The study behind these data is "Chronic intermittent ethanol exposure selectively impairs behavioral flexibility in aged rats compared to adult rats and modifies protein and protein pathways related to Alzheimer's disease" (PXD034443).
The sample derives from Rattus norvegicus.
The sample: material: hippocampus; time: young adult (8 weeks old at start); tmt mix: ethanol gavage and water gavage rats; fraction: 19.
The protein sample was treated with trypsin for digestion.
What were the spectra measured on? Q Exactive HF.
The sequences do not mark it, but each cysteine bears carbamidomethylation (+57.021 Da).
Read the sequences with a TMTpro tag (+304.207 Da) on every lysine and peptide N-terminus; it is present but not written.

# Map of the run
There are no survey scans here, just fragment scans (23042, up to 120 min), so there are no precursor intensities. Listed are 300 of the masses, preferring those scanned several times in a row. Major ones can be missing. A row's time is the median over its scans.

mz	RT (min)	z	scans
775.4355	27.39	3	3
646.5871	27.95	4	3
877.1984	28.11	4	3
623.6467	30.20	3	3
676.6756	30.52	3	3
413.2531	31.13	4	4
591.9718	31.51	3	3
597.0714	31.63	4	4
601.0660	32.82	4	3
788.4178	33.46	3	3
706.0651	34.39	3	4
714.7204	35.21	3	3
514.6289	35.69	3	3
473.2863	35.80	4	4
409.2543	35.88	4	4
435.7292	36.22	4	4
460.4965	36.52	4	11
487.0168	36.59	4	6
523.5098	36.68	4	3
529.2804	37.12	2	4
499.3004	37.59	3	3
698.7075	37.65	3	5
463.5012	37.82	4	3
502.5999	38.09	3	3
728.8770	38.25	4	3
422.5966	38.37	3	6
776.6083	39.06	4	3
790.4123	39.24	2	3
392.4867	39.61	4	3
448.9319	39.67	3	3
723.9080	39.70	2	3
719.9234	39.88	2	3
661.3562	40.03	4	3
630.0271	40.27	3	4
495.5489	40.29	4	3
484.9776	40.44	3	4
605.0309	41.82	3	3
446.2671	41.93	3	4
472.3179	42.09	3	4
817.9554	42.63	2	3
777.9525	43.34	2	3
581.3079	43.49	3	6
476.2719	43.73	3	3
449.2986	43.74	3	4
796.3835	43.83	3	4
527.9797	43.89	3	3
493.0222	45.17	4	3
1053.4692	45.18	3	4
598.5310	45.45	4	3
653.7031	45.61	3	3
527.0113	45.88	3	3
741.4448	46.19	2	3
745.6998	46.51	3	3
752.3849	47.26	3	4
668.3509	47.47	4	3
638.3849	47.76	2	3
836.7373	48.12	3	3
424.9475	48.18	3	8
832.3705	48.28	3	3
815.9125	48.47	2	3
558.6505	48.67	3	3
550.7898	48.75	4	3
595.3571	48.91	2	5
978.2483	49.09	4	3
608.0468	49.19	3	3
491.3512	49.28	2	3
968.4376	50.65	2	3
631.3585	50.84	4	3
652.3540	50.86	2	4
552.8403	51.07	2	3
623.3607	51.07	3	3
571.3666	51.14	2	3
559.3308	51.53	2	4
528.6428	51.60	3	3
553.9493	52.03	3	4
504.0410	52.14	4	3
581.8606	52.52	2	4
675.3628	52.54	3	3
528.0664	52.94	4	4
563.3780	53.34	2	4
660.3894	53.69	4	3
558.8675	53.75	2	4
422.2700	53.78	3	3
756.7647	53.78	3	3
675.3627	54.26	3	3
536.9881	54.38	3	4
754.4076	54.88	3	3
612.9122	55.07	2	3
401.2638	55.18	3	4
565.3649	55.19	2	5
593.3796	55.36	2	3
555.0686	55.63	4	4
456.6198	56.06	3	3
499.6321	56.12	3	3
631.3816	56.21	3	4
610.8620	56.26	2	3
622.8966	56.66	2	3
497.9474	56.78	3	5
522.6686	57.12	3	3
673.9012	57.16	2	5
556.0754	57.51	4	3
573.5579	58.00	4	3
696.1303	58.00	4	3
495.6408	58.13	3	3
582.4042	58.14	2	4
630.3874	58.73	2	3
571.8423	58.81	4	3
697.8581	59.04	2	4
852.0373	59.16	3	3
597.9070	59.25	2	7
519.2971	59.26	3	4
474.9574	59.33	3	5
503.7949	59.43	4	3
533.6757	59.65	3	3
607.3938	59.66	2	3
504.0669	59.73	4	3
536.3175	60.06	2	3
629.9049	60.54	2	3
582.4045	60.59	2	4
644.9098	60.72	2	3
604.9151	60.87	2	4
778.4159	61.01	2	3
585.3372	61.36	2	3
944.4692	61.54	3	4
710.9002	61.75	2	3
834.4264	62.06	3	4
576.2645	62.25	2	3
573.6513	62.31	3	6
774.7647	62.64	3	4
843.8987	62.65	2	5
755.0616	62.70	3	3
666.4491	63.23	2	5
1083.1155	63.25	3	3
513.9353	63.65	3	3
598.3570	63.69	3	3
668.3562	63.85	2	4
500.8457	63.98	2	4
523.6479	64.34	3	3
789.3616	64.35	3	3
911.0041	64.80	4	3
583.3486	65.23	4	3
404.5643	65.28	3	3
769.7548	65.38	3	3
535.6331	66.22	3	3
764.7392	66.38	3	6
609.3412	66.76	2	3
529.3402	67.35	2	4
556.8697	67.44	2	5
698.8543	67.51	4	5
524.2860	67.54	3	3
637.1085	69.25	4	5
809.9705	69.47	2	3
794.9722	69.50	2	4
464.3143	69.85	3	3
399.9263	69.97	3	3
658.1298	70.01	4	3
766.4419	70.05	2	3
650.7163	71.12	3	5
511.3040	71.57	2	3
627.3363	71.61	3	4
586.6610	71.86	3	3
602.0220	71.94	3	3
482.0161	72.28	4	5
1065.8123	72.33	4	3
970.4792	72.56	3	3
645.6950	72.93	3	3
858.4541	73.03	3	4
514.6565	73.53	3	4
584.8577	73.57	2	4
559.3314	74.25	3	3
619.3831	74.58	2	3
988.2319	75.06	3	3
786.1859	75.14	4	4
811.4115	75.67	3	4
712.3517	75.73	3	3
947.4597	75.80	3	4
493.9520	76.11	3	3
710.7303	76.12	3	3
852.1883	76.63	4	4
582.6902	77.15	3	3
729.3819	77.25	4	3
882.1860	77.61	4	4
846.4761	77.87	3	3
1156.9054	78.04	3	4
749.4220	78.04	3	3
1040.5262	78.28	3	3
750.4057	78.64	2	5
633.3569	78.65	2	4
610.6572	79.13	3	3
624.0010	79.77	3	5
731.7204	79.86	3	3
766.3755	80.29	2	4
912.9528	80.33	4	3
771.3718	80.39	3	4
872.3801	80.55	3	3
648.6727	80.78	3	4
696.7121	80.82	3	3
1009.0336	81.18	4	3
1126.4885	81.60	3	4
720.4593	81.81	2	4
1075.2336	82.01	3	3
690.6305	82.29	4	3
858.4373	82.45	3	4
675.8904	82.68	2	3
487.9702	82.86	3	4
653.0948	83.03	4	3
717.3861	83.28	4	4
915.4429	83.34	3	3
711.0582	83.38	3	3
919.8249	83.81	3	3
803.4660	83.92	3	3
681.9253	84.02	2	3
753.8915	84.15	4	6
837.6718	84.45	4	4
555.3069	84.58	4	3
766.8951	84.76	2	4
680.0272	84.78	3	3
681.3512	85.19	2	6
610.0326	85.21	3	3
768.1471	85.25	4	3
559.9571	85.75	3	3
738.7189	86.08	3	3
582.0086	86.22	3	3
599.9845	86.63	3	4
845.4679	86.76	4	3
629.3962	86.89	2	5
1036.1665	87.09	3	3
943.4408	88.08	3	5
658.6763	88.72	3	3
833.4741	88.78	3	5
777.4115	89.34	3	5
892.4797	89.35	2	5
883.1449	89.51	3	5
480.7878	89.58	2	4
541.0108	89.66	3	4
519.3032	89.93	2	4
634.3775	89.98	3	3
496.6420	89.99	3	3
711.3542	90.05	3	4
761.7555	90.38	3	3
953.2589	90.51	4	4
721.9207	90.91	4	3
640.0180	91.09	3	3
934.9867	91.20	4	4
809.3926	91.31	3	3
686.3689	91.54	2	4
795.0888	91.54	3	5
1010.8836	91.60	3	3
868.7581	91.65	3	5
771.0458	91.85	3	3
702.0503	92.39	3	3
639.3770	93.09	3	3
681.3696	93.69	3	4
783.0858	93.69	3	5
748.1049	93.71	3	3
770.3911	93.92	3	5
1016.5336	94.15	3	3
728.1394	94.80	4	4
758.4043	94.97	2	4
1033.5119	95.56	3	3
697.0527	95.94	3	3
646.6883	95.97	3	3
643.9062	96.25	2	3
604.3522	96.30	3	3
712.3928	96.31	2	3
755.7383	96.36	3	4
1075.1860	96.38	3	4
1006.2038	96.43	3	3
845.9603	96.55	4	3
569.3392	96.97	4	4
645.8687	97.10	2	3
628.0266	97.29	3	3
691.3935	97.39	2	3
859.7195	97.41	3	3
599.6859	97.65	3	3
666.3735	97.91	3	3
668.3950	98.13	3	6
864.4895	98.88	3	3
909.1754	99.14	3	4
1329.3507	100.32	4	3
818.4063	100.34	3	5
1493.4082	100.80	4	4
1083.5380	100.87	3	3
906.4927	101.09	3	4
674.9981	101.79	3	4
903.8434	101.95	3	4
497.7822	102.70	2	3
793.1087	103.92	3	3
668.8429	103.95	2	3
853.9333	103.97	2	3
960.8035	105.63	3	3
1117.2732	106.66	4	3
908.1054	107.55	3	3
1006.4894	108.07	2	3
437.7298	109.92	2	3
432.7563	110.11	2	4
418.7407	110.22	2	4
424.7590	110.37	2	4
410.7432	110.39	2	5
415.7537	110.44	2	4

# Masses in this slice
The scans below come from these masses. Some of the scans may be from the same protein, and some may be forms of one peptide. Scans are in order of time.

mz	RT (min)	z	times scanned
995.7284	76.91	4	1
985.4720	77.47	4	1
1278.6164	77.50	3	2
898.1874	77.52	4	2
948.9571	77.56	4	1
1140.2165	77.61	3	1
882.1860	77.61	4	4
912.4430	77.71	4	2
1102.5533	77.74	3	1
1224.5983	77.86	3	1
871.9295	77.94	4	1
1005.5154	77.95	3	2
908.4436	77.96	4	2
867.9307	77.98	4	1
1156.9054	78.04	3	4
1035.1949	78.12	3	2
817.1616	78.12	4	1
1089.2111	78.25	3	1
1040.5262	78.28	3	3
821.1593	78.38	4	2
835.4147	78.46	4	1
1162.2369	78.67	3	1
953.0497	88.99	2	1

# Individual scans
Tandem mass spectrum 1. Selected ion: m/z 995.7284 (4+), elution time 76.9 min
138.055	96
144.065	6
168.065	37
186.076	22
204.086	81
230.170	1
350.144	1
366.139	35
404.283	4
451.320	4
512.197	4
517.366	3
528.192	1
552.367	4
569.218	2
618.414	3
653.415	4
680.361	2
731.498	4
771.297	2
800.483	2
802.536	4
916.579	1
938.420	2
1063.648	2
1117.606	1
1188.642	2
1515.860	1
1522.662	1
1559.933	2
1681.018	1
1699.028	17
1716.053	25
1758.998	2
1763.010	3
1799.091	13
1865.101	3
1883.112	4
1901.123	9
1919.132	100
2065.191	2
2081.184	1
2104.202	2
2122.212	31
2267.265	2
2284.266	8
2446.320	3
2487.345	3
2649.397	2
Candidates:
#1 VLTLANFTTK plus an N-glycan near 2264 Da; its composition is open (fairly high)
Source protein: Thy-1 membrane glycoprotein (Thy1, P01830)
Ions assigned:
138.055	ox HexNAc fragment
144.065	ox HexNAc fragment
168.065	ox HexNAc-2H2O
186.076	ox HexNAc-H2O
204.086	ox HexNAc
366.139	ox HexHexNAc
404.283	b1
451.320	y1
512.197	ox HexHexNAcFuc
517.366	b2
528.192	ox Hex2HexNAc
552.367	y2
618.414	b3
653.415	y3
731.498	b4
800.483	y4
802.536	b5
916.579	b6
1063.648	b7
1716.053	Y0
1919.132	Y1
2065.191	Y1+Fuc
2122.212	Y2
2284.266	Y3
2446.320	Y4

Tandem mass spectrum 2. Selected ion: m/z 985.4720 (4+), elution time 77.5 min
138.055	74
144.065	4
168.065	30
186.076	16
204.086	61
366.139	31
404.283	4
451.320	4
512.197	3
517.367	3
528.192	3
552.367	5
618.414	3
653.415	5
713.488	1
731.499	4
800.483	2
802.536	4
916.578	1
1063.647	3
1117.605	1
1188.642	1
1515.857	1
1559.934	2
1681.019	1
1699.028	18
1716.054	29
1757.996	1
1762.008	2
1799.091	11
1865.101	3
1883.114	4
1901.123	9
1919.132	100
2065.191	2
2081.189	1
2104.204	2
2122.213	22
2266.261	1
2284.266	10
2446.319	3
Candidates:
#1 VLTLANFTTK, glycosylated (about 2223 Da of glycan, composition uncertain) (fairly high)
Source protein: Thy-1 membrane glycoprotein (Thy1, P01830)
Ions assigned:
138.055	ox HexNAc fragment
144.065	ox HexNAc fragment
168.065	ox HexNAc-2H2O
186.076	ox HexNAc-H2O
204.086	ox HexNAc
366.139	ox HexHexNAc
404.283	b1
451.320	y1
512.197	ox HexHexNAcFuc
517.367	b2
528.192	ox Hex2HexNAc
552.367	y2
618.414	b3
653.415	y3
713.488	b4-H2O
731.499	b4
800.483	y4
802.536	b5
916.578	b6
1063.647	b7
1716.054	Y0
1919.132	Y1
2065.191	Y1+Fuc
2122.213	Y2
2284.266	Y3
2446.319	Y4

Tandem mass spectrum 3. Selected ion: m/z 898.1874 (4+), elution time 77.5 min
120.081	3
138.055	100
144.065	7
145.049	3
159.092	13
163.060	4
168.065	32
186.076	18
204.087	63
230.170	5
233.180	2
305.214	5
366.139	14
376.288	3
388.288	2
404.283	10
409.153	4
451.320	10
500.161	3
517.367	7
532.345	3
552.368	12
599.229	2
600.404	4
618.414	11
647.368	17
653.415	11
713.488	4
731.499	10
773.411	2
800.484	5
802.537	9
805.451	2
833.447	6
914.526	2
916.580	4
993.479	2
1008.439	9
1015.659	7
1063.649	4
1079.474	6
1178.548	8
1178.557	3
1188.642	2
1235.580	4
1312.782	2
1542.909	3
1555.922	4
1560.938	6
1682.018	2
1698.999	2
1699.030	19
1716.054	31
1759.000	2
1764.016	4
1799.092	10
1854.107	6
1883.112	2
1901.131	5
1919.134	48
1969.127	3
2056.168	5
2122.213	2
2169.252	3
Candidates:
#1 VLTLANFTTK carrying about 1874 Da of N-glycan of unsettled composition (fairly high)
Source protein: Thy-1 membrane glycoprotein (Thy1, P01830)
Ions assigned:
120.081	imm F
138.055	ox HexNAc fragment
144.065	ox HexNAc fragment
168.065	ox HexNAc-2H2O
186.076	ox HexNAc-H2O
204.087	ox HexNAc
305.214	cleaved tag
366.139	ox HexHexNAc
376.288	a1
404.283	b1
451.320	y1
517.367	b2
552.368	y2
600.404	b3-H2O
618.414	b3
653.415	y3
713.488	b4-H2O
731.499	b4
800.484	y4
802.537	b5
914.526	y5
916.580	b6
1063.649	b7
1312.782	y9
1716.054	Y0
1919.134	Y1
2122.213	Y2

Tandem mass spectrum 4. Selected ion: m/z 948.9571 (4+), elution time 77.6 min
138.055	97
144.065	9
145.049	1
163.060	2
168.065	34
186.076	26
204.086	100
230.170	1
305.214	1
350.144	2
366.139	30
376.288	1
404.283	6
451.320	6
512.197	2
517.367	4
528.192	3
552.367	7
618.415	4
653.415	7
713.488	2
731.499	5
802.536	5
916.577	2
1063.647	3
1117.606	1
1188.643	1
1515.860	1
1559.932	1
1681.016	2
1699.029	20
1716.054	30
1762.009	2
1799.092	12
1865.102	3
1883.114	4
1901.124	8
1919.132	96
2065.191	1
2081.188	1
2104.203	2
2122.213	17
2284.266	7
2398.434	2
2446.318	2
Candidates:
#1 VLTLANFTTK, glycosylated (about 2077 Da of glycan, composition uncertain) (fairly high)
Source protein: Thy-1 membrane glycoprotein (Thy1, P01830)
Ions assigned:
138.055	ox HexNAc fragment
144.065	ox HexNAc fragment
168.065	ox HexNAc-2H2O
186.076	ox HexNAc-H2O
204.086	ox HexNAc
305.214	cleaved tag
366.139	ox HexHexNAc
376.288	a1
404.283	b1
451.320	y1
512.197	ox HexHexNAcFuc
517.367	b2
528.192	ox Hex2HexNAc
552.367	y2
618.415	b3
653.415	y3
713.488	b4-H2O
731.499	b4
802.536	b5
916.577	b6
1063.647	b7
1716.054	Y0
1919.132	Y1
2065.191	Y1+Fuc
2122.213	Y2
2284.266	Y3
2446.318	Y4

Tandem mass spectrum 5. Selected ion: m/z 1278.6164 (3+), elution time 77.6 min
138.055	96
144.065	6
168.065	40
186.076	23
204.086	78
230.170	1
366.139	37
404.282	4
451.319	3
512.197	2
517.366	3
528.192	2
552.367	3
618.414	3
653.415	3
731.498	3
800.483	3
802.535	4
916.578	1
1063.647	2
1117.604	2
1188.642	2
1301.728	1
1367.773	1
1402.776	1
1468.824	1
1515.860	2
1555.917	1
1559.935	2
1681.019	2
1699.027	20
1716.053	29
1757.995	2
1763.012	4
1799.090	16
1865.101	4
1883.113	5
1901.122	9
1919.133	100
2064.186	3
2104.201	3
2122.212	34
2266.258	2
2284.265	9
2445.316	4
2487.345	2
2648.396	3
Candidates:
#1 VLTLANFTTK with an N-glycan of about 2118 Da, composition not settled (fairly high)
Source protein: Thy-1 membrane glycoprotein (Thy1, P01830)
Ions assigned:
138.055	ox HexNAc fragment
144.065	ox HexNAc fragment
168.065	ox HexNAc-2H2O
186.076	ox HexNAc-H2O
204.086	ox HexNAc
366.139	ox HexHexNAc
404.282	b1
451.319	y1
512.197	ox HexHexNAcFuc
517.366	b2
528.192	ox Hex2HexNAc
552.367	y2
618.414	b3
653.415	y3
731.498	b4
800.483	y4
802.535	b5
916.578	b6
1063.647	b7
1716.053	Y0
1919.133	Y1
2122.212	Y2
2284.265	Y3

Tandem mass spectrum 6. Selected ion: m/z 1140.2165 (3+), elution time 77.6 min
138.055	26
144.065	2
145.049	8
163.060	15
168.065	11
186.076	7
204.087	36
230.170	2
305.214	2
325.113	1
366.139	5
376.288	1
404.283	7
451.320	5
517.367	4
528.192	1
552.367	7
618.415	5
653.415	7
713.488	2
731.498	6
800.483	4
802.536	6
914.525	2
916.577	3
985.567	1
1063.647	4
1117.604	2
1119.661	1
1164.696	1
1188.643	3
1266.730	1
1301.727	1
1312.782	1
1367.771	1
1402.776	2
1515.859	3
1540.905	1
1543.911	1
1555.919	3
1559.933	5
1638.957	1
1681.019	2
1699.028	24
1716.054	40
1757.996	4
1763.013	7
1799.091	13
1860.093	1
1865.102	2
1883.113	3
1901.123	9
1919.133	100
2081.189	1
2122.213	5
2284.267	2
Candidates:
#1 VLTLAN(HexNAc2Hex8)FTTK (fairly high)
Source protein: Thy-1 membrane glycoprotein (Thy1, P01830)
Ions assigned:
138.055	ox HexNAc fragment
144.065	ox HexNAc fragment
168.065	ox HexNAc-2H2O
186.076	ox HexNAc-H2O
204.087	ox HexNAc
305.214	cleaved tag
366.139	ox HexHexNAc
376.288	a1
404.283	b1
451.320	y1
517.367	b2
528.192	ox Hex2HexNAc
552.367	y2
618.415	b3
653.415	y3
713.488	b4-H2O
731.498	b4
800.483	y4
802.536	b5
914.525	y5
916.577	b6
985.567	y6
1063.647	b7
1164.696	b8
1312.782	y9
1716.054	Y0
1919.133	Y1
2122.213	Y2
2284.267	Y3

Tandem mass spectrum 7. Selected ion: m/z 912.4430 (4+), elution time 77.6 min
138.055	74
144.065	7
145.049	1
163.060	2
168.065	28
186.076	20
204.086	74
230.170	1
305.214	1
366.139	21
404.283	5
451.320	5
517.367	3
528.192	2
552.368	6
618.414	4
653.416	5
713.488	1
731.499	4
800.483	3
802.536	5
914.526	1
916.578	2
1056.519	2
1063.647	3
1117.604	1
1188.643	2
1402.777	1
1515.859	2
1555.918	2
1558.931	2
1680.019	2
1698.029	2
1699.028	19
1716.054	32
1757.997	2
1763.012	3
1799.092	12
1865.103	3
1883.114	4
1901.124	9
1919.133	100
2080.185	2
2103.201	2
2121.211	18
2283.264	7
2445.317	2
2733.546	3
Candidates:
#1 VLTLANFTTK with an N-glycan of about 1931 Da, composition not settled (fairly high)
Source protein: Thy-1 membrane glycoprotein (Thy1, P01830)
Ions assigned:
138.055	ox HexNAc fragment
144.065	ox HexNAc fragment
168.065	ox HexNAc-2H2O
186.076	ox HexNAc-H2O
204.086	ox HexNAc
305.214	cleaved tag
366.139	ox HexHexNAc
404.283	b1
451.320	y1
517.367	b2
528.192	ox Hex2HexNAc
552.368	y2
618.414	b3
653.416	y3
713.488	b4-H2O
731.499	b4
800.483	y4
802.536	b5
914.526	y5
916.578	b6
1063.647	b7
1716.054	Y0
1919.133	Y1

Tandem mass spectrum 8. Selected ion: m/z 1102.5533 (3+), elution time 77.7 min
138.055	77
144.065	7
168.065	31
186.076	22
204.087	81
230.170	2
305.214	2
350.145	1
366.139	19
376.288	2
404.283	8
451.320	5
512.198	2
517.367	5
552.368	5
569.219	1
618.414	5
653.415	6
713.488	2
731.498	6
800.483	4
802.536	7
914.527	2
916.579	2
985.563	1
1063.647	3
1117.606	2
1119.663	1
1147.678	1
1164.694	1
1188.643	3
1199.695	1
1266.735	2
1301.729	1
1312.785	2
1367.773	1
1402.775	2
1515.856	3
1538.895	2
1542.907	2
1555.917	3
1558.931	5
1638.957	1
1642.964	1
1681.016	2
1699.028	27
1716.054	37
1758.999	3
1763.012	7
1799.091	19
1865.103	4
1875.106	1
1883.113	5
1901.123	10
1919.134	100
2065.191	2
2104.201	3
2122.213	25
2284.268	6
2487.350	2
Candidates:
#1 VLTLANFTTK with an N-glycan of about 1590 Da, composition not settled (fairly high)
Source protein: Thy-1 membrane glycoprotein (Thy1, P01830)
Ions assigned:
138.055	ox HexNAc fragment
144.065	ox HexNAc fragment
168.065	ox HexNAc-2H2O
186.076	ox HexNAc-H2O
204.087	ox HexNAc
305.214	cleaved tag
366.139	ox HexHexNAc
376.288	a1
404.283	b1
451.320	y1
517.367	b2
552.368	y2
618.414	b3
653.415	y3
713.488	b4-H2O
731.498	b4
800.483	y4
802.536	b5
914.527	y5
916.579	b6
985.563	y6
1063.647	b7
1147.678	b8-NH3
1164.694	b8
1199.695	y8
1312.785	y9
1716.054	Y0
1919.134	Y1
2122.213	Y2
2284.268	Y3

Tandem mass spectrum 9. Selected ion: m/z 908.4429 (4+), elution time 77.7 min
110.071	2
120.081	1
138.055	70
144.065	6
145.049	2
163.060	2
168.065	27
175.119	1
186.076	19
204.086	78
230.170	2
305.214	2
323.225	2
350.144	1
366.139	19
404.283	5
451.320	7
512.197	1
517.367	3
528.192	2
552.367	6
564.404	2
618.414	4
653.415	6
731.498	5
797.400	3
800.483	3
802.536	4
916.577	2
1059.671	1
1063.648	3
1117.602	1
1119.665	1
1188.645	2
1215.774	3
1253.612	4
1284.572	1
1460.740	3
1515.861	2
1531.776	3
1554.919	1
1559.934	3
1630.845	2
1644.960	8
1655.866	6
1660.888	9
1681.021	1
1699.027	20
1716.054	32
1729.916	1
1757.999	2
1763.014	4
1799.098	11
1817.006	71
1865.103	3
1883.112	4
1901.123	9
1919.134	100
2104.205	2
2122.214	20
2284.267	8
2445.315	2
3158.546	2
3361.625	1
Candidates:
#1 VLTLANFTTK carrying about 1915 Da of N-glycan of unsettled composition (fairly high)
Source protein: Thy-1 membrane glycoprotein (Thy1, P01830)
Ions assigned:
120.081	imm F
138.055	ox HexNAc fragment
144.065	ox HexNAc fragment
168.065	ox HexNAc-2H2O
186.076	ox HexNAc-H2O
204.086	ox HexNAc
305.214	cleaved tag
366.139	ox HexHexNAc
404.283	b1
451.320	y1
512.197	ox HexHexNAcFuc
517.367	b2
528.192	ox Hex2HexNAc
552.367	y2
618.414	b3
653.415	y3
731.498	b4
800.483	y4
802.536	b5
916.577	b6
1063.648	b7
1716.054	Y0
1919.134	Y1
2122.214	Y2
2284.267	Y3

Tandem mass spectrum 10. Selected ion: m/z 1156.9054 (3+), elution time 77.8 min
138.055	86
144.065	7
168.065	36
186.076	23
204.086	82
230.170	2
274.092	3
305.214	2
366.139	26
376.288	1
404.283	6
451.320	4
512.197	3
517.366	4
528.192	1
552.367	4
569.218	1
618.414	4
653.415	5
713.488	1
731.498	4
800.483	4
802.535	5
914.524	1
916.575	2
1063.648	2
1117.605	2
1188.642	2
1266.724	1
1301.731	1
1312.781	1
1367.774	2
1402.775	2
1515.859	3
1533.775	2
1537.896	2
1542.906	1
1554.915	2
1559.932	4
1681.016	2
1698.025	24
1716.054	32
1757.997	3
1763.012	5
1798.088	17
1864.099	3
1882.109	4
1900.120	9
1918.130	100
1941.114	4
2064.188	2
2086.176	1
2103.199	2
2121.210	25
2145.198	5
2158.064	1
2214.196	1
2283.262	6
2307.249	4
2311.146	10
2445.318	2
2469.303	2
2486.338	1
Candidates: no confident match

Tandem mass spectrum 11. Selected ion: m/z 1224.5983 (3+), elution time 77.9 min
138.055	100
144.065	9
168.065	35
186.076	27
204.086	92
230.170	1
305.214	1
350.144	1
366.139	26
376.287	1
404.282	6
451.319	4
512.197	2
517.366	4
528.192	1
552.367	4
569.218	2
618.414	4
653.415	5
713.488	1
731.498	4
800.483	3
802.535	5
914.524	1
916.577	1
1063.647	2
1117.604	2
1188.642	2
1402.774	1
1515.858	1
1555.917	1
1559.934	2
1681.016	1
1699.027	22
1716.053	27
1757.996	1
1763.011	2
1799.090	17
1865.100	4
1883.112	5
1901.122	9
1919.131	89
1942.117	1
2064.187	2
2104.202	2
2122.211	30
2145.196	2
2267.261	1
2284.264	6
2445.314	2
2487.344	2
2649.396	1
Candidates:
#1 VLTLANFTTK plus an N-glycan near 1956 Da; its composition is open (fairly high)
Source protein: Thy-1 membrane glycoprotein (Thy1, P01830)
Ions assigned:
138.055	ox HexNAc fragment
144.065	ox HexNAc fragment
168.065	ox HexNAc-2H2O
186.076	ox HexNAc-H2O
204.086	ox HexNAc
305.214	cleaved tag
366.139	ox HexHexNAc
376.287	a1
404.282	b1
451.319	y1
512.197	ox HexHexNAcFuc
517.366	b2
528.192	ox Hex2HexNAc
552.367	y2
618.414	b3
653.415	y3
713.488	b4-H2O
731.498	b4
800.483	y4
802.535	b5
914.524	y5
916.577	b6
1063.647	b7
1716.053	Y0
1919.131	Y1
2122.211	Y2
2284.264	Y3

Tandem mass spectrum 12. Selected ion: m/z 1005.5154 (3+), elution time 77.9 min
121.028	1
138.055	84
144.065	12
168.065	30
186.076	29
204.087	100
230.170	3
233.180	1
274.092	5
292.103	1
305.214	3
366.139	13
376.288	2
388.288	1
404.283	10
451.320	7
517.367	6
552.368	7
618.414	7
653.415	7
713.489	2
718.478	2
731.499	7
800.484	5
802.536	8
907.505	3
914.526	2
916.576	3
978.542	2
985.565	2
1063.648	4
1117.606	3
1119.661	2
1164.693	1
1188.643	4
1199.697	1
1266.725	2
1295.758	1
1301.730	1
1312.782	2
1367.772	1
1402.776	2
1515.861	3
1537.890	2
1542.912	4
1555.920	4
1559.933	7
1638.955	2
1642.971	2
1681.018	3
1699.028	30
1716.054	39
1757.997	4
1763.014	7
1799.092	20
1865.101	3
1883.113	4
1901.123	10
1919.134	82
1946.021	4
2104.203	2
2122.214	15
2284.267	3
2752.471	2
Candidates:
#1 VLTLANFTTK with an N-glycan of about 1298 Da, composition not settled (fairly high)
Source protein: Thy-1 membrane glycoprotein (Thy1, P01830)
Ions assigned:
138.055	ox HexNAc fragment
144.065	ox HexNAc fragment
168.065	ox HexNAc-2H2O
186.076	ox HexNAc-H2O
204.087	ox HexNAc
305.214	cleaved tag
366.139	ox HexHexNAc
376.288	a1
404.283	b1
451.320	y1
517.367	b2
552.368	y2
618.414	b3
653.415	y3
713.489	b4-H2O
731.499	b4
800.484	y4
802.536	b5
914.526	y5
916.576	b6
985.565	y6
1063.648	b7
1164.693	b8
1199.697	y8
1295.758	y9-NH3
1312.782	y9
1716.054	Y0
1919.134	Y1
2122.214	Y2
2284.267	Y3

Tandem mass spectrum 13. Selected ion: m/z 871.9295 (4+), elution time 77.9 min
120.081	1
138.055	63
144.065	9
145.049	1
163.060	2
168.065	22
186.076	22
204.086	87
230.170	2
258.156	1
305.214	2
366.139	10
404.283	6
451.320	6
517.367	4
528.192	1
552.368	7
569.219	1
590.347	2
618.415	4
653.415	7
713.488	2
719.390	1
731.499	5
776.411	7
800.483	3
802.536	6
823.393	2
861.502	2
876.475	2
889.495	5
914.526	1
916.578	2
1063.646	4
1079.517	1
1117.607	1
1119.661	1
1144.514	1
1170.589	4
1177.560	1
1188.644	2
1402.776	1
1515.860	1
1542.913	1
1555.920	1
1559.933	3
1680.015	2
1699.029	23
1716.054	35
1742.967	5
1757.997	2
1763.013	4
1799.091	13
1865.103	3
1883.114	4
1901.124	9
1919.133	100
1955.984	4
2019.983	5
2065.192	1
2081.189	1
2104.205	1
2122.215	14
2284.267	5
Candidates:
#1 VLTLAN(HexNAc4Hex5Fuc1)FTTK (fairly high)
Source protein: Thy-1 membrane glycoprotein (Thy1, P01830)
Ions assigned:
120.081	imm F
138.055	ox HexNAc fragment
144.065	ox HexNAc fragment
168.065	ox HexNAc-2H2O
186.076	ox HexNAc-H2O
204.086	ox HexNAc
305.214	cleaved tag
366.139	ox HexHexNAc
404.283	b1
451.320	y1
517.367	b2
528.192	ox Hex2HexNAc
552.368	y2
618.415	b3
653.415	y3
713.488	b4-H2O
731.499	b4
800.483	y4
802.536	b5
914.526	y5
916.578	b6
1063.646	b7
1716.054	Y0
1919.133	Y1
2065.192	Y1+Fuc
2122.215	Y2
2284.267	Y3

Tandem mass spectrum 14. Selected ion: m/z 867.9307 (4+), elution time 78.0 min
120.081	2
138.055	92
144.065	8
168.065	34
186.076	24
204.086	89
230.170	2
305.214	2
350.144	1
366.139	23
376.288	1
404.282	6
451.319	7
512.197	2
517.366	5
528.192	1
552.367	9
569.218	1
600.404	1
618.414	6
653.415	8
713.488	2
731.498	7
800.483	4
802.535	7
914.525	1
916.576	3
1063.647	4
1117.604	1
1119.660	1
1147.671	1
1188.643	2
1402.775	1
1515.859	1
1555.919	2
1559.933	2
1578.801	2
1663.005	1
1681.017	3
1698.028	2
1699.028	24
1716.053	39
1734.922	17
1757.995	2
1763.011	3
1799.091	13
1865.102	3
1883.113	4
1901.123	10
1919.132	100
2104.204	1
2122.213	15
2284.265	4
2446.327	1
Candidates:
#1 VLTLANFTTK plus an N-glycan near 1753 Da; its composition is open (fairly high)
Source protein: Thy-1 membrane glycoprotein (Thy1, P01830)
Ions assigned:
120.081	imm F
138.055	ox HexNAc fragment
144.065	ox HexNAc fragment
168.065	ox HexNAc-2H2O
186.076	ox HexNAc-H2O
204.086	ox HexNAc
305.214	cleaved tag
366.139	ox HexHexNAc
376.288	a1
404.282	b1
451.319	y1
512.197	ox HexHexNAcFuc
517.366	b2
528.192	ox Hex2HexNAc
552.367	y2
600.404	b3-H2O
618.414	b3
653.415	y3
713.488	b4-H2O
731.498	b4
800.483	y4
802.535	b5
914.525	y5
916.576	b6
1063.647	b7
1147.671	b8-NH3
1716.053	Y0
1919.132	Y1
2122.213	Y2
2284.265	Y3
2446.327	Y4

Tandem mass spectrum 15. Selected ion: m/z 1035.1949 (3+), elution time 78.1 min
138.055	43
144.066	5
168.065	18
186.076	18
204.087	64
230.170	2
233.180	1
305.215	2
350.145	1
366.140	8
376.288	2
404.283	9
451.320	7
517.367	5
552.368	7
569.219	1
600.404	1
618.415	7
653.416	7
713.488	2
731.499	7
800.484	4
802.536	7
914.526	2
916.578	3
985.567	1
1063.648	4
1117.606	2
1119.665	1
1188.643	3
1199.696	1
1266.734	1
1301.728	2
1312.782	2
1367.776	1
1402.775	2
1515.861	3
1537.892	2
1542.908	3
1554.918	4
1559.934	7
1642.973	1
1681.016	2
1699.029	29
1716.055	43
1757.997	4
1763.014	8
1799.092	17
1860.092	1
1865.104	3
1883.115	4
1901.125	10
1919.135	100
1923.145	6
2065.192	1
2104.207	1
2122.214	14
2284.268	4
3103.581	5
Candidates:
#1 VLTLANFTTK, glycosylated (about 1388 Da of glycan, composition uncertain) (fairly high)
Source protein: Thy-1 membrane glycoprotein (Thy1, P01830)
Ions assigned:
138.055	ox HexNAc fragment
144.066	ox HexNAc fragment
168.065	ox HexNAc-2H2O
186.076	ox HexNAc-H2O
204.087	ox HexNAc
305.215	cleaved tag
366.140	ox HexHexNAc
376.288	a1
404.283	b1
451.320	y1
517.367	b2
552.368	y2
600.404	b3-H2O
618.415	b3
653.416	y3
713.488	b4-H2O
731.499	b4
800.484	y4
802.536	b5
914.526	y5
916.578	b6
985.567	y6
1063.648	b7
1199.696	y8
1312.782	y9
1716.055	Y0
1919.135	Y1
2065.192	Y1+Fuc
2122.214	Y2
2284.268	Y3
3103.581	precursor

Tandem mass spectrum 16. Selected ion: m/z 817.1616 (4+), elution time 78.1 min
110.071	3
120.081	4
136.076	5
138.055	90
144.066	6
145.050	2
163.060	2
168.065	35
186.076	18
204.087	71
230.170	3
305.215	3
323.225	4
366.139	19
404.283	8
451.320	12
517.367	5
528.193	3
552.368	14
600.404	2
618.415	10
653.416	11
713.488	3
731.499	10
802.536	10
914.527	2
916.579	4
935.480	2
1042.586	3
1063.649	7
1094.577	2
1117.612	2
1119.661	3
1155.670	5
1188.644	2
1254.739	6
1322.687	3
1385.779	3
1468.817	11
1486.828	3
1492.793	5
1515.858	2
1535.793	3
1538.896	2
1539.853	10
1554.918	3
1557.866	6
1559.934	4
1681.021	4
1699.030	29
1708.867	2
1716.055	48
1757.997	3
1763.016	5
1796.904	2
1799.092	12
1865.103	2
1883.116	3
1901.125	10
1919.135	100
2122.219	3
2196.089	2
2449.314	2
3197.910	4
Candidates:
#1 VLTLANFTTK with an N-glycan of about 1550 Da, composition not settled (fairly high)
Source protein: Thy-1 membrane glycoprotein (Thy1, P01830)
Ions assigned:
120.081	imm F
138.055	ox HexNAc fragment
144.066	ox HexNAc fragment
168.065	ox HexNAc-2H2O
186.076	ox HexNAc-H2O
204.087	ox HexNAc
305.215	cleaved tag
366.139	ox HexHexNAc
404.283	b1
451.320	y1
517.367	b2
528.193	ox Hex2HexNAc
552.368	y2
600.404	b3-H2O
618.415	b3
653.416	y3
713.488	b4-H2O
731.499	b4
802.536	b5
914.527	y5
916.579	b6
1063.649	b7
1716.055	Y0
1919.135	Y1
2122.219	Y2

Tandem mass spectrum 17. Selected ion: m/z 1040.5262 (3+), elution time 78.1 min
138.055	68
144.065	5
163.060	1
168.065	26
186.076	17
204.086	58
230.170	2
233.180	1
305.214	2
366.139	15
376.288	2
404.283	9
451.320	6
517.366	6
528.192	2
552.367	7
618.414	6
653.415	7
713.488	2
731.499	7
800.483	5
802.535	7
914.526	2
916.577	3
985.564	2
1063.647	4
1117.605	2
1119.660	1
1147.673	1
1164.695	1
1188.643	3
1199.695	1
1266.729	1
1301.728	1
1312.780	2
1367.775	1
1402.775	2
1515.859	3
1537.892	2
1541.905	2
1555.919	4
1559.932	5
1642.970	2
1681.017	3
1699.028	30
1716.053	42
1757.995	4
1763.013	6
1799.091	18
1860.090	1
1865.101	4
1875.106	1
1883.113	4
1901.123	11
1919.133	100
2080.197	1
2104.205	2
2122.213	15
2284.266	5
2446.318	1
Candidates:
#1 VLTLANFTTK with an N-glycan of about 1404 Da, composition not settled (fairly high)
Source protein: Thy-1 membrane glycoprotein (Thy1, P01830)
Ions assigned:
138.055	ox HexNAc fragment
144.065	ox HexNAc fragment
168.065	ox HexNAc-2H2O
186.076	ox HexNAc-H2O
204.086	ox HexNAc
305.214	cleaved tag
366.139	ox HexHexNAc
376.288	a1
404.283	b1
451.320	y1
517.366	b2
528.192	ox Hex2HexNAc
552.367	y2
618.414	b3
653.415	y3
713.488	b4-H2O
731.499	b4
800.483	y4
802.535	b5
914.526	y5
916.577	b6
985.564	y6
1063.647	b7
1147.673	b8-NH3
1164.695	b8
1199.695	y8
1312.780	y9
1716.053	Y0
1919.133	Y1
2122.213	Y2
2284.266	Y3
2446.318	Y4

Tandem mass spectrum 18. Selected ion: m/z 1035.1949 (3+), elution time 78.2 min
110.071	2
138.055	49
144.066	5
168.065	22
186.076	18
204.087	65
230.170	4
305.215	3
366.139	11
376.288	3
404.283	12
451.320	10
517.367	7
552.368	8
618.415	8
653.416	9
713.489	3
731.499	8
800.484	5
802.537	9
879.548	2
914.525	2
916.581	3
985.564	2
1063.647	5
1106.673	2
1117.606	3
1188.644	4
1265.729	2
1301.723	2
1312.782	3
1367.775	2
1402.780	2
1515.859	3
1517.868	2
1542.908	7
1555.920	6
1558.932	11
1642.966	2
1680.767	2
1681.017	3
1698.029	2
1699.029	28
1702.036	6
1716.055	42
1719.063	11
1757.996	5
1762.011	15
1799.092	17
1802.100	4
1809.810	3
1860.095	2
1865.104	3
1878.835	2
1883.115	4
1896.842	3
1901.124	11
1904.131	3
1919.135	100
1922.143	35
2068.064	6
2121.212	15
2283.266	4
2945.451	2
Candidates:
#1 VLTLANFTTK plus an N-glycan near 1388 Da; its composition is open (fairly high)
Source protein: Thy-1 membrane glycoprotein (Thy1, P01830)
Ions assigned:
138.055	ox HexNAc fragment
144.066	ox HexNAc fragment
168.065	ox HexNAc-2H2O
186.076	ox HexNAc-H2O
204.087	ox HexNAc
305.215	cleaved tag
366.139	ox HexHexNAc
376.288	a1
404.283	b1
451.320	y1
517.367	b2
552.368	y2
618.415	b3
653.416	y3
713.489	b4-H2O
731.499	b4
800.484	y4
802.537	b5
914.525	y5
916.581	b6
985.564	y6
1063.647	b7
1312.782	y9
1716.055	Y0
1919.135	Y1

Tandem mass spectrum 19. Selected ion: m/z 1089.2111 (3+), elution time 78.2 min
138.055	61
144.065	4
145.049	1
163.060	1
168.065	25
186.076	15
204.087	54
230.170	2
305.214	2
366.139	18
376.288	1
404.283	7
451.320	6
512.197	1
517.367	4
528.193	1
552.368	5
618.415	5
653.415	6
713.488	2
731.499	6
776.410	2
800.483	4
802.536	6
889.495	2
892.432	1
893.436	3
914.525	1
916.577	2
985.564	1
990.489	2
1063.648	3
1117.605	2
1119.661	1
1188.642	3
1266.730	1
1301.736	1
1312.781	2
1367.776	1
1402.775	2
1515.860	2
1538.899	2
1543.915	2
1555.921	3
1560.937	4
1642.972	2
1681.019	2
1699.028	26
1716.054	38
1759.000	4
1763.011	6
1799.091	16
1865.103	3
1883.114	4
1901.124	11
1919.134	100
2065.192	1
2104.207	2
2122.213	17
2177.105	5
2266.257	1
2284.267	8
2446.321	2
Candidates:
#1 VLTLANFTTK, glycosylated (about 1550 Da of glycan, composition uncertain) (fairly high)
Source protein: Thy-1 membrane glycoprotein (Thy1, P01830)
Ions assigned:
138.055	ox HexNAc fragment
144.065	ox HexNAc fragment
168.065	ox HexNAc-2H2O
186.076	ox HexNAc-H2O
204.087	ox HexNAc
305.214	cleaved tag
366.139	ox HexHexNAc
376.288	a1
404.283	b1
451.320	y1
512.197	ox HexHexNAcFuc
517.367	b2
528.193	ox Hex2HexNAc
552.368	y2
618.415	b3
653.415	y3
713.488	b4-H2O
731.499	b4
800.483	y4
802.536	b5
914.525	y5
916.577	b6
985.564	y6
1063.648	b7
1312.781	y9
1716.054	Y0
1919.134	Y1
2065.192	Y1+Fuc
2122.213	Y2
2284.267	Y3
2446.321	Y4

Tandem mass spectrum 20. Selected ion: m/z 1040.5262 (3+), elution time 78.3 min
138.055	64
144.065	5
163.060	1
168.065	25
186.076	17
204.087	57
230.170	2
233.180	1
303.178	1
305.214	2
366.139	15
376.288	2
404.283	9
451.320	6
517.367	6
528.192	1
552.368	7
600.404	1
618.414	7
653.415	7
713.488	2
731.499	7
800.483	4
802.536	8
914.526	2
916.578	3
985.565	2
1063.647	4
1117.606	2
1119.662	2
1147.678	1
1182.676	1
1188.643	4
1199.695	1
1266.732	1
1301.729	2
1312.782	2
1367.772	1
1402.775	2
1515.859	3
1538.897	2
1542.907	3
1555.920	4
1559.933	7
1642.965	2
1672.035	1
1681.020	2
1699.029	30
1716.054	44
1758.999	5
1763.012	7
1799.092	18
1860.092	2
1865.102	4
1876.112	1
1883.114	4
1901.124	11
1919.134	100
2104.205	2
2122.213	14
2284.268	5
Candidates:
#1 VLTLANFTTK with an N-glycan of about 1404 Da, composition not settled (fairly high)
Source protein: Thy-1 membrane glycoprotein (Thy1, P01830)
Ions assigned:
138.055	ox HexNAc fragment
144.065	ox HexNAc fragment
168.065	ox HexNAc-2H2O
186.076	ox HexNAc-H2O
204.087	ox HexNAc
305.214	cleaved tag
366.139	ox HexHexNAc
376.288	a1
404.283	b1
451.320	y1
517.367	b2
528.192	ox Hex2HexNAc
552.368	y2
600.404	b3-H2O
618.414	b3
653.415	y3
713.488	b4-H2O
731.499	b4
800.483	y4
802.536	b5
914.526	y5
916.578	b6
985.565	y6
1063.647	b7
1147.678	b8-NH3
1182.676	y8-NH3
1199.695	y8
1312.782	y9
1716.054	Y0
1919.134	Y1
2122.213	Y2
2284.268	Y3

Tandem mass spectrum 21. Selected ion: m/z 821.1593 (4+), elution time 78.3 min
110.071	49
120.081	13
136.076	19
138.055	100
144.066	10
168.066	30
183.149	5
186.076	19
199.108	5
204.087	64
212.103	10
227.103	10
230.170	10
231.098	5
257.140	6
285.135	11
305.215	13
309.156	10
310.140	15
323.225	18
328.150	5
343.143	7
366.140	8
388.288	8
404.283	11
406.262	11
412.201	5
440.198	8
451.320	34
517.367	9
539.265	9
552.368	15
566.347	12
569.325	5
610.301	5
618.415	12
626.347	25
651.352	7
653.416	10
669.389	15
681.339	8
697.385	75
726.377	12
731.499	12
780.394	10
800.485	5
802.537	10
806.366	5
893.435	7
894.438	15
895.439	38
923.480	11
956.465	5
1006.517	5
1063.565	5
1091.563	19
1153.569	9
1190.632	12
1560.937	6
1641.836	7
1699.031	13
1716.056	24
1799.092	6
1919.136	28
Candidates:
#1 VLTLANFTTK carrying about 1566 Da of N-glycan of unsettled composition (fairly high)
Source protein: Thy-1 membrane glycoprotein (Thy1, P01830)
Ions assigned:
120.081	imm F
138.055	ox HexNAc fragment
144.066	ox HexNAc fragment
168.066	ox HexNAc-2H2O
186.076	ox HexNAc-H2O
204.087	ox HexNAc
305.215	cleaved tag
366.140	ox HexHexNAc
404.283	b1
451.320	y1
517.367	b2
552.368	y2
618.415	b3
653.416	y3
731.499	b4
800.485	y4
802.537	b5
1716.056	Y0
1919.136	Y1

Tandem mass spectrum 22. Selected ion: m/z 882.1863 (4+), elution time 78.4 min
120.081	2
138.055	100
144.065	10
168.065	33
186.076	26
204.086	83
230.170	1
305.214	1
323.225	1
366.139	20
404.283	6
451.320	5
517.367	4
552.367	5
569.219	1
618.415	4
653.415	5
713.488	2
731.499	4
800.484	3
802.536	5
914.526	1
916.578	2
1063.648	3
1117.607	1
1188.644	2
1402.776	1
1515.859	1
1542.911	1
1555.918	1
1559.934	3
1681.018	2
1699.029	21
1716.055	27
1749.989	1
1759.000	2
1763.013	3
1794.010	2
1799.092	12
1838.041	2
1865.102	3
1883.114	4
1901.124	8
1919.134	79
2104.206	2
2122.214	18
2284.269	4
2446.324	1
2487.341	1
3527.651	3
Candidates:
#1 VLTLANFTTK plus an N-glycan near 1810 Da; its composition is open (fairly high)
Source protein: Thy-1 membrane glycoprotein (Thy1, P01830)
Ions assigned:
120.081	imm F
138.055	ox HexNAc fragment
144.065	ox HexNAc fragment
168.065	ox HexNAc-2H2O
186.076	ox HexNAc-H2O
204.086	ox HexNAc
305.214	cleaved tag
366.139	ox HexHexNAc
404.283	b1
451.320	y1
517.367	b2
552.367	y2
618.415	b3
653.415	y3
713.488	b4-H2O
731.499	b4
800.484	y4
802.536	b5
914.526	y5
916.578	b6
1063.648	b7
1716.055	Y0
1919.134	Y1
2122.214	Y2
2284.269	Y3
2446.324	Y4

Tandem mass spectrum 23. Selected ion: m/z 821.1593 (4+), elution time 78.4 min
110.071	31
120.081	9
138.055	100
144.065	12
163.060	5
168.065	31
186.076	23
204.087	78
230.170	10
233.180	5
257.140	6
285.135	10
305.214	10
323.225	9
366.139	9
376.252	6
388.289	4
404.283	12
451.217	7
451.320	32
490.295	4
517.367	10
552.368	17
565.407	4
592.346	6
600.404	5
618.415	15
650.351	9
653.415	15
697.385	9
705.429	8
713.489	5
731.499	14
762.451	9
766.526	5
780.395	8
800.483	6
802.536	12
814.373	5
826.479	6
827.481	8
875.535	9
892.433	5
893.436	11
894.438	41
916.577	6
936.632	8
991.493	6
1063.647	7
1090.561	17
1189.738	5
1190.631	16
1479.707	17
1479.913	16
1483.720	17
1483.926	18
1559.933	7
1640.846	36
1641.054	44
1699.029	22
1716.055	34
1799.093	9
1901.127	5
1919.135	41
Candidates:
#1 VLTLANFTTK carrying about 1566 Da of N-glycan of unsettled composition (fairly high)
Source protein: Thy-1 membrane glycoprotein (Thy1, P01830)
Ions assigned:
120.081	imm F
138.055	ox HexNAc fragment
144.065	ox HexNAc fragment
168.065	ox HexNAc-2H2O
186.076	ox HexNAc-H2O
204.087	ox HexNAc
305.214	cleaved tag
366.139	ox HexHexNAc
404.283	b1
451.320	y1
517.367	b2
552.368	y2
600.404	b3-H2O
618.415	b3
653.415	y3
713.489	b4-H2O
731.499	b4
800.483	y4
802.536	b5
916.577	b6
1063.647	b7
1716.055	Y0
1919.135	Y1

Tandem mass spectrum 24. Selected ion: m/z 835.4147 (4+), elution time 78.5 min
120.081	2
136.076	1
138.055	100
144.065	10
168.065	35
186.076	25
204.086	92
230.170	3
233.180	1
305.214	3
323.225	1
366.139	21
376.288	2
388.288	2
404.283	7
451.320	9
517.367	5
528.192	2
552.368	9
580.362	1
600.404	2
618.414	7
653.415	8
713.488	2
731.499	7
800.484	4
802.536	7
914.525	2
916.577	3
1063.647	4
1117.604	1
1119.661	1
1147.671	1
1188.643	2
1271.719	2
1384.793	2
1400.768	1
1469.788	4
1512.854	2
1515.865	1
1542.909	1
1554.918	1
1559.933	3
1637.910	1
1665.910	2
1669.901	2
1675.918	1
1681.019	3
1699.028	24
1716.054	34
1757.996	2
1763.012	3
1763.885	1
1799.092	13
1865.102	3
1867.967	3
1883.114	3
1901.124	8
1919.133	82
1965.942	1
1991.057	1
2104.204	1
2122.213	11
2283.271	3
Candidates:
#1 VLTLAN(HexNAc4Hex5)FTTK (fairly high)
Source protein: Thy-1 membrane glycoprotein (Thy1, P01830)
Ions assigned:
120.081	imm F
138.055	ox HexNAc fragment
144.065	ox HexNAc fragment
168.065	ox HexNAc-2H2O
186.076	ox HexNAc-H2O
204.086	ox HexNAc
305.214	cleaved tag
366.139	ox HexHexNAc
376.288	a1
404.283	b1
451.320	y1
517.367	b2
528.192	ox Hex2HexNAc
552.368	y2
600.404	b3-H2O
618.414	b3
653.415	y3
713.488	b4-H2O
731.499	b4
800.484	y4
802.536	b5
914.525	y5
916.577	b6
1063.647	b7
1147.671	b8-NH3
1716.054	Y0
1919.133	Y1
2122.213	Y2

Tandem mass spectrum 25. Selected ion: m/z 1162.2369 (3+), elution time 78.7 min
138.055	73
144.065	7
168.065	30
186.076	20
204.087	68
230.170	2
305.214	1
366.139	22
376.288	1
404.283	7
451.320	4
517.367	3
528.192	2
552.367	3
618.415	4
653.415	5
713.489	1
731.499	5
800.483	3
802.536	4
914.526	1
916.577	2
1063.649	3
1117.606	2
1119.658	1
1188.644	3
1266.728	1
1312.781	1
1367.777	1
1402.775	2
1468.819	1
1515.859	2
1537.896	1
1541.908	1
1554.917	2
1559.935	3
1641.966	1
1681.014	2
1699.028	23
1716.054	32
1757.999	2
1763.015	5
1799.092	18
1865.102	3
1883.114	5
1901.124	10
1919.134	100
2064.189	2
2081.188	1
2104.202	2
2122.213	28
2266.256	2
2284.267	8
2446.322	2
Candidates:
#1 VLTLANFTTK, glycosylated (about 1769 Da of glycan, composition uncertain) (fairly high)
Source protein: Thy-1 membrane glycoprotein (Thy1, P01830)
Ions assigned:
138.055	ox HexNAc fragment
144.065	ox HexNAc fragment
168.065	ox HexNAc-2H2O
186.076	ox HexNAc-H2O
204.087	ox HexNAc
305.214	cleaved tag
366.139	ox HexHexNAc
376.288	a1
404.283	b1
451.320	y1
517.367	b2
528.192	ox Hex2HexNAc
552.367	y2
618.415	b3
653.415	y3
713.489	b4-H2O
731.499	b4
800.483	y4
802.536	b5
914.526	y5
916.577	b6
1063.649	b7
1312.781	y9
1716.054	Y0
1919.134	Y1
2122.213	Y2
2284.267	Y3
2446.322	Y4

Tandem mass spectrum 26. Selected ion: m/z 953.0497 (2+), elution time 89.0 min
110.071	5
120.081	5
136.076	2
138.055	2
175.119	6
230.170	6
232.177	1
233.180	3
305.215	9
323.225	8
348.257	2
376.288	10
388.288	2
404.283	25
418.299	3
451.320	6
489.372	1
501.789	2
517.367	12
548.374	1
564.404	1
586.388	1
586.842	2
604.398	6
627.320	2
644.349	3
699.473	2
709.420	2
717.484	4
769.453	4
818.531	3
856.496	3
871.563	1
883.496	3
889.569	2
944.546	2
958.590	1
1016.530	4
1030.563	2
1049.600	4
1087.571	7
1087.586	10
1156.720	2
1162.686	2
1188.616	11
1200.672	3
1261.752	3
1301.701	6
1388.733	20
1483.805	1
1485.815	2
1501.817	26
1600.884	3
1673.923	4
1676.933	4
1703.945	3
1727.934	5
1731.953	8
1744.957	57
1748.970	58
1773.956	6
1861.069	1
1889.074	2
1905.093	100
Candidates:
#1 VISLTACLVNQNLR (high)
Source protein: Thy-1 membrane glycoprotein (Thy1, P01830)
Ions assigned:
175.119	y1
305.215	cleaved tag
376.288	a1
404.283	b1
489.372	a2
517.367	b2
586.388	b3-H2O
604.398	b3
627.320	y5-NH3
644.349	y5
699.473	b4-H2O
717.484	b4
818.531	b5
856.496	y7
871.563	b6-H2O
889.569	b6
1016.530	y8
1049.600	b7
1087.571	y9
1162.686	b8
1188.616	y10
1261.752	b9
1301.701	y11
1388.733	y12
1483.805	y13-H2O
1501.817	y13
1905.093	precursor

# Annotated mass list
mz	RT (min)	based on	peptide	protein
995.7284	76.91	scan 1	VLTLANFTTK carrying about 2264 Da of N-glycan of unsettled composition	Thy1
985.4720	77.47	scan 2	VLTLANFTTK carrying about 2223 Da of N-glycan of unsettled composition	Thy1
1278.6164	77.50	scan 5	VLTLANFTTK with an N-glycan of about 2118 Da, composition not settled	Thy1
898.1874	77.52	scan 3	VLTLANFTTK with an N-glycan of about 1874 Da, composition not settled	Thy1
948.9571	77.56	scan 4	VLTLANFTTK, glycosylated (about 2077 Da of glycan, composition uncertain)	Thy1
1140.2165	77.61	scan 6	VLTLAN(HexNAc2Hex8)FTTK	Thy1
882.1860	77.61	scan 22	VLTLANFTTK with an N-glycan of about 1810 Da, composition not settled	Thy1
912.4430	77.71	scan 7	VLTLANFTTK carrying about 1931 Da of N-glycan of unsettled composition	Thy1
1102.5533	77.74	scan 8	VLTLANFTTK carrying about 1590 Da of N-glycan of unsettled composition	Thy1
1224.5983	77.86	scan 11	VLTLANFTTK with an N-glycan of about 1956 Da, composition not settled	Thy1
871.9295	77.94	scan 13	VLTLAN(HexNAc4Hex5Fuc1)FTTK	Thy1
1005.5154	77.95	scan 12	VLTLANFTTK plus an N-glycan near 1298 Da; its composition is open	Thy1
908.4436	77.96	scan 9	VLTLANFTTK plus an N-glycan near 1915 Da; its composition is open	Thy1
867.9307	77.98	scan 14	VLTLANFTTK, glycosylated (about 1753 Da of glycan, composition uncertain)	Thy1
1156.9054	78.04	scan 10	no label	-
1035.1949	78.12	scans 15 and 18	VLTLANFTTK plus an N-glycan near 1388 Da; its composition is open	Thy1
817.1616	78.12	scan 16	VLTLANFTTK plus an N-glycan near 1550 Da; its composition is open	Thy1
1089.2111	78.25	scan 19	VLTLANFTTK, glycosylated (about 1550 Da of glycan, composition uncertain)	Thy1
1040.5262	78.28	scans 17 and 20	VLTLANFTTK, glycosylated (about 1404 Da of glycan, composition uncertain)	Thy1
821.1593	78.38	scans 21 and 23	VLTLANFTTK carrying about 1566 Da of N-glycan of unsettled composition	Thy1
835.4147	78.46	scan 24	VLTLAN(HexNAc4Hex5)FTTK	Thy1
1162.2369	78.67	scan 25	VLTLANFTTK, glycosylated (about 1769 Da of glycan, composition uncertain)	Thy1
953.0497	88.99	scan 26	VISLTACLVNQNLR	Thy1

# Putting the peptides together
- Scans 1, 2, 3, 4, 5, 6, 7, 8, 9, 11, 12, 13, 14, 15, 16, 17, 18, 19, 20, 21, 22, 23, 24, 25 and 26: 2 peptides of Thy-1 membrane glycoprotein (Thy1, P01830). These scans cover residues 22-35 and 88-97 of its 161 residues.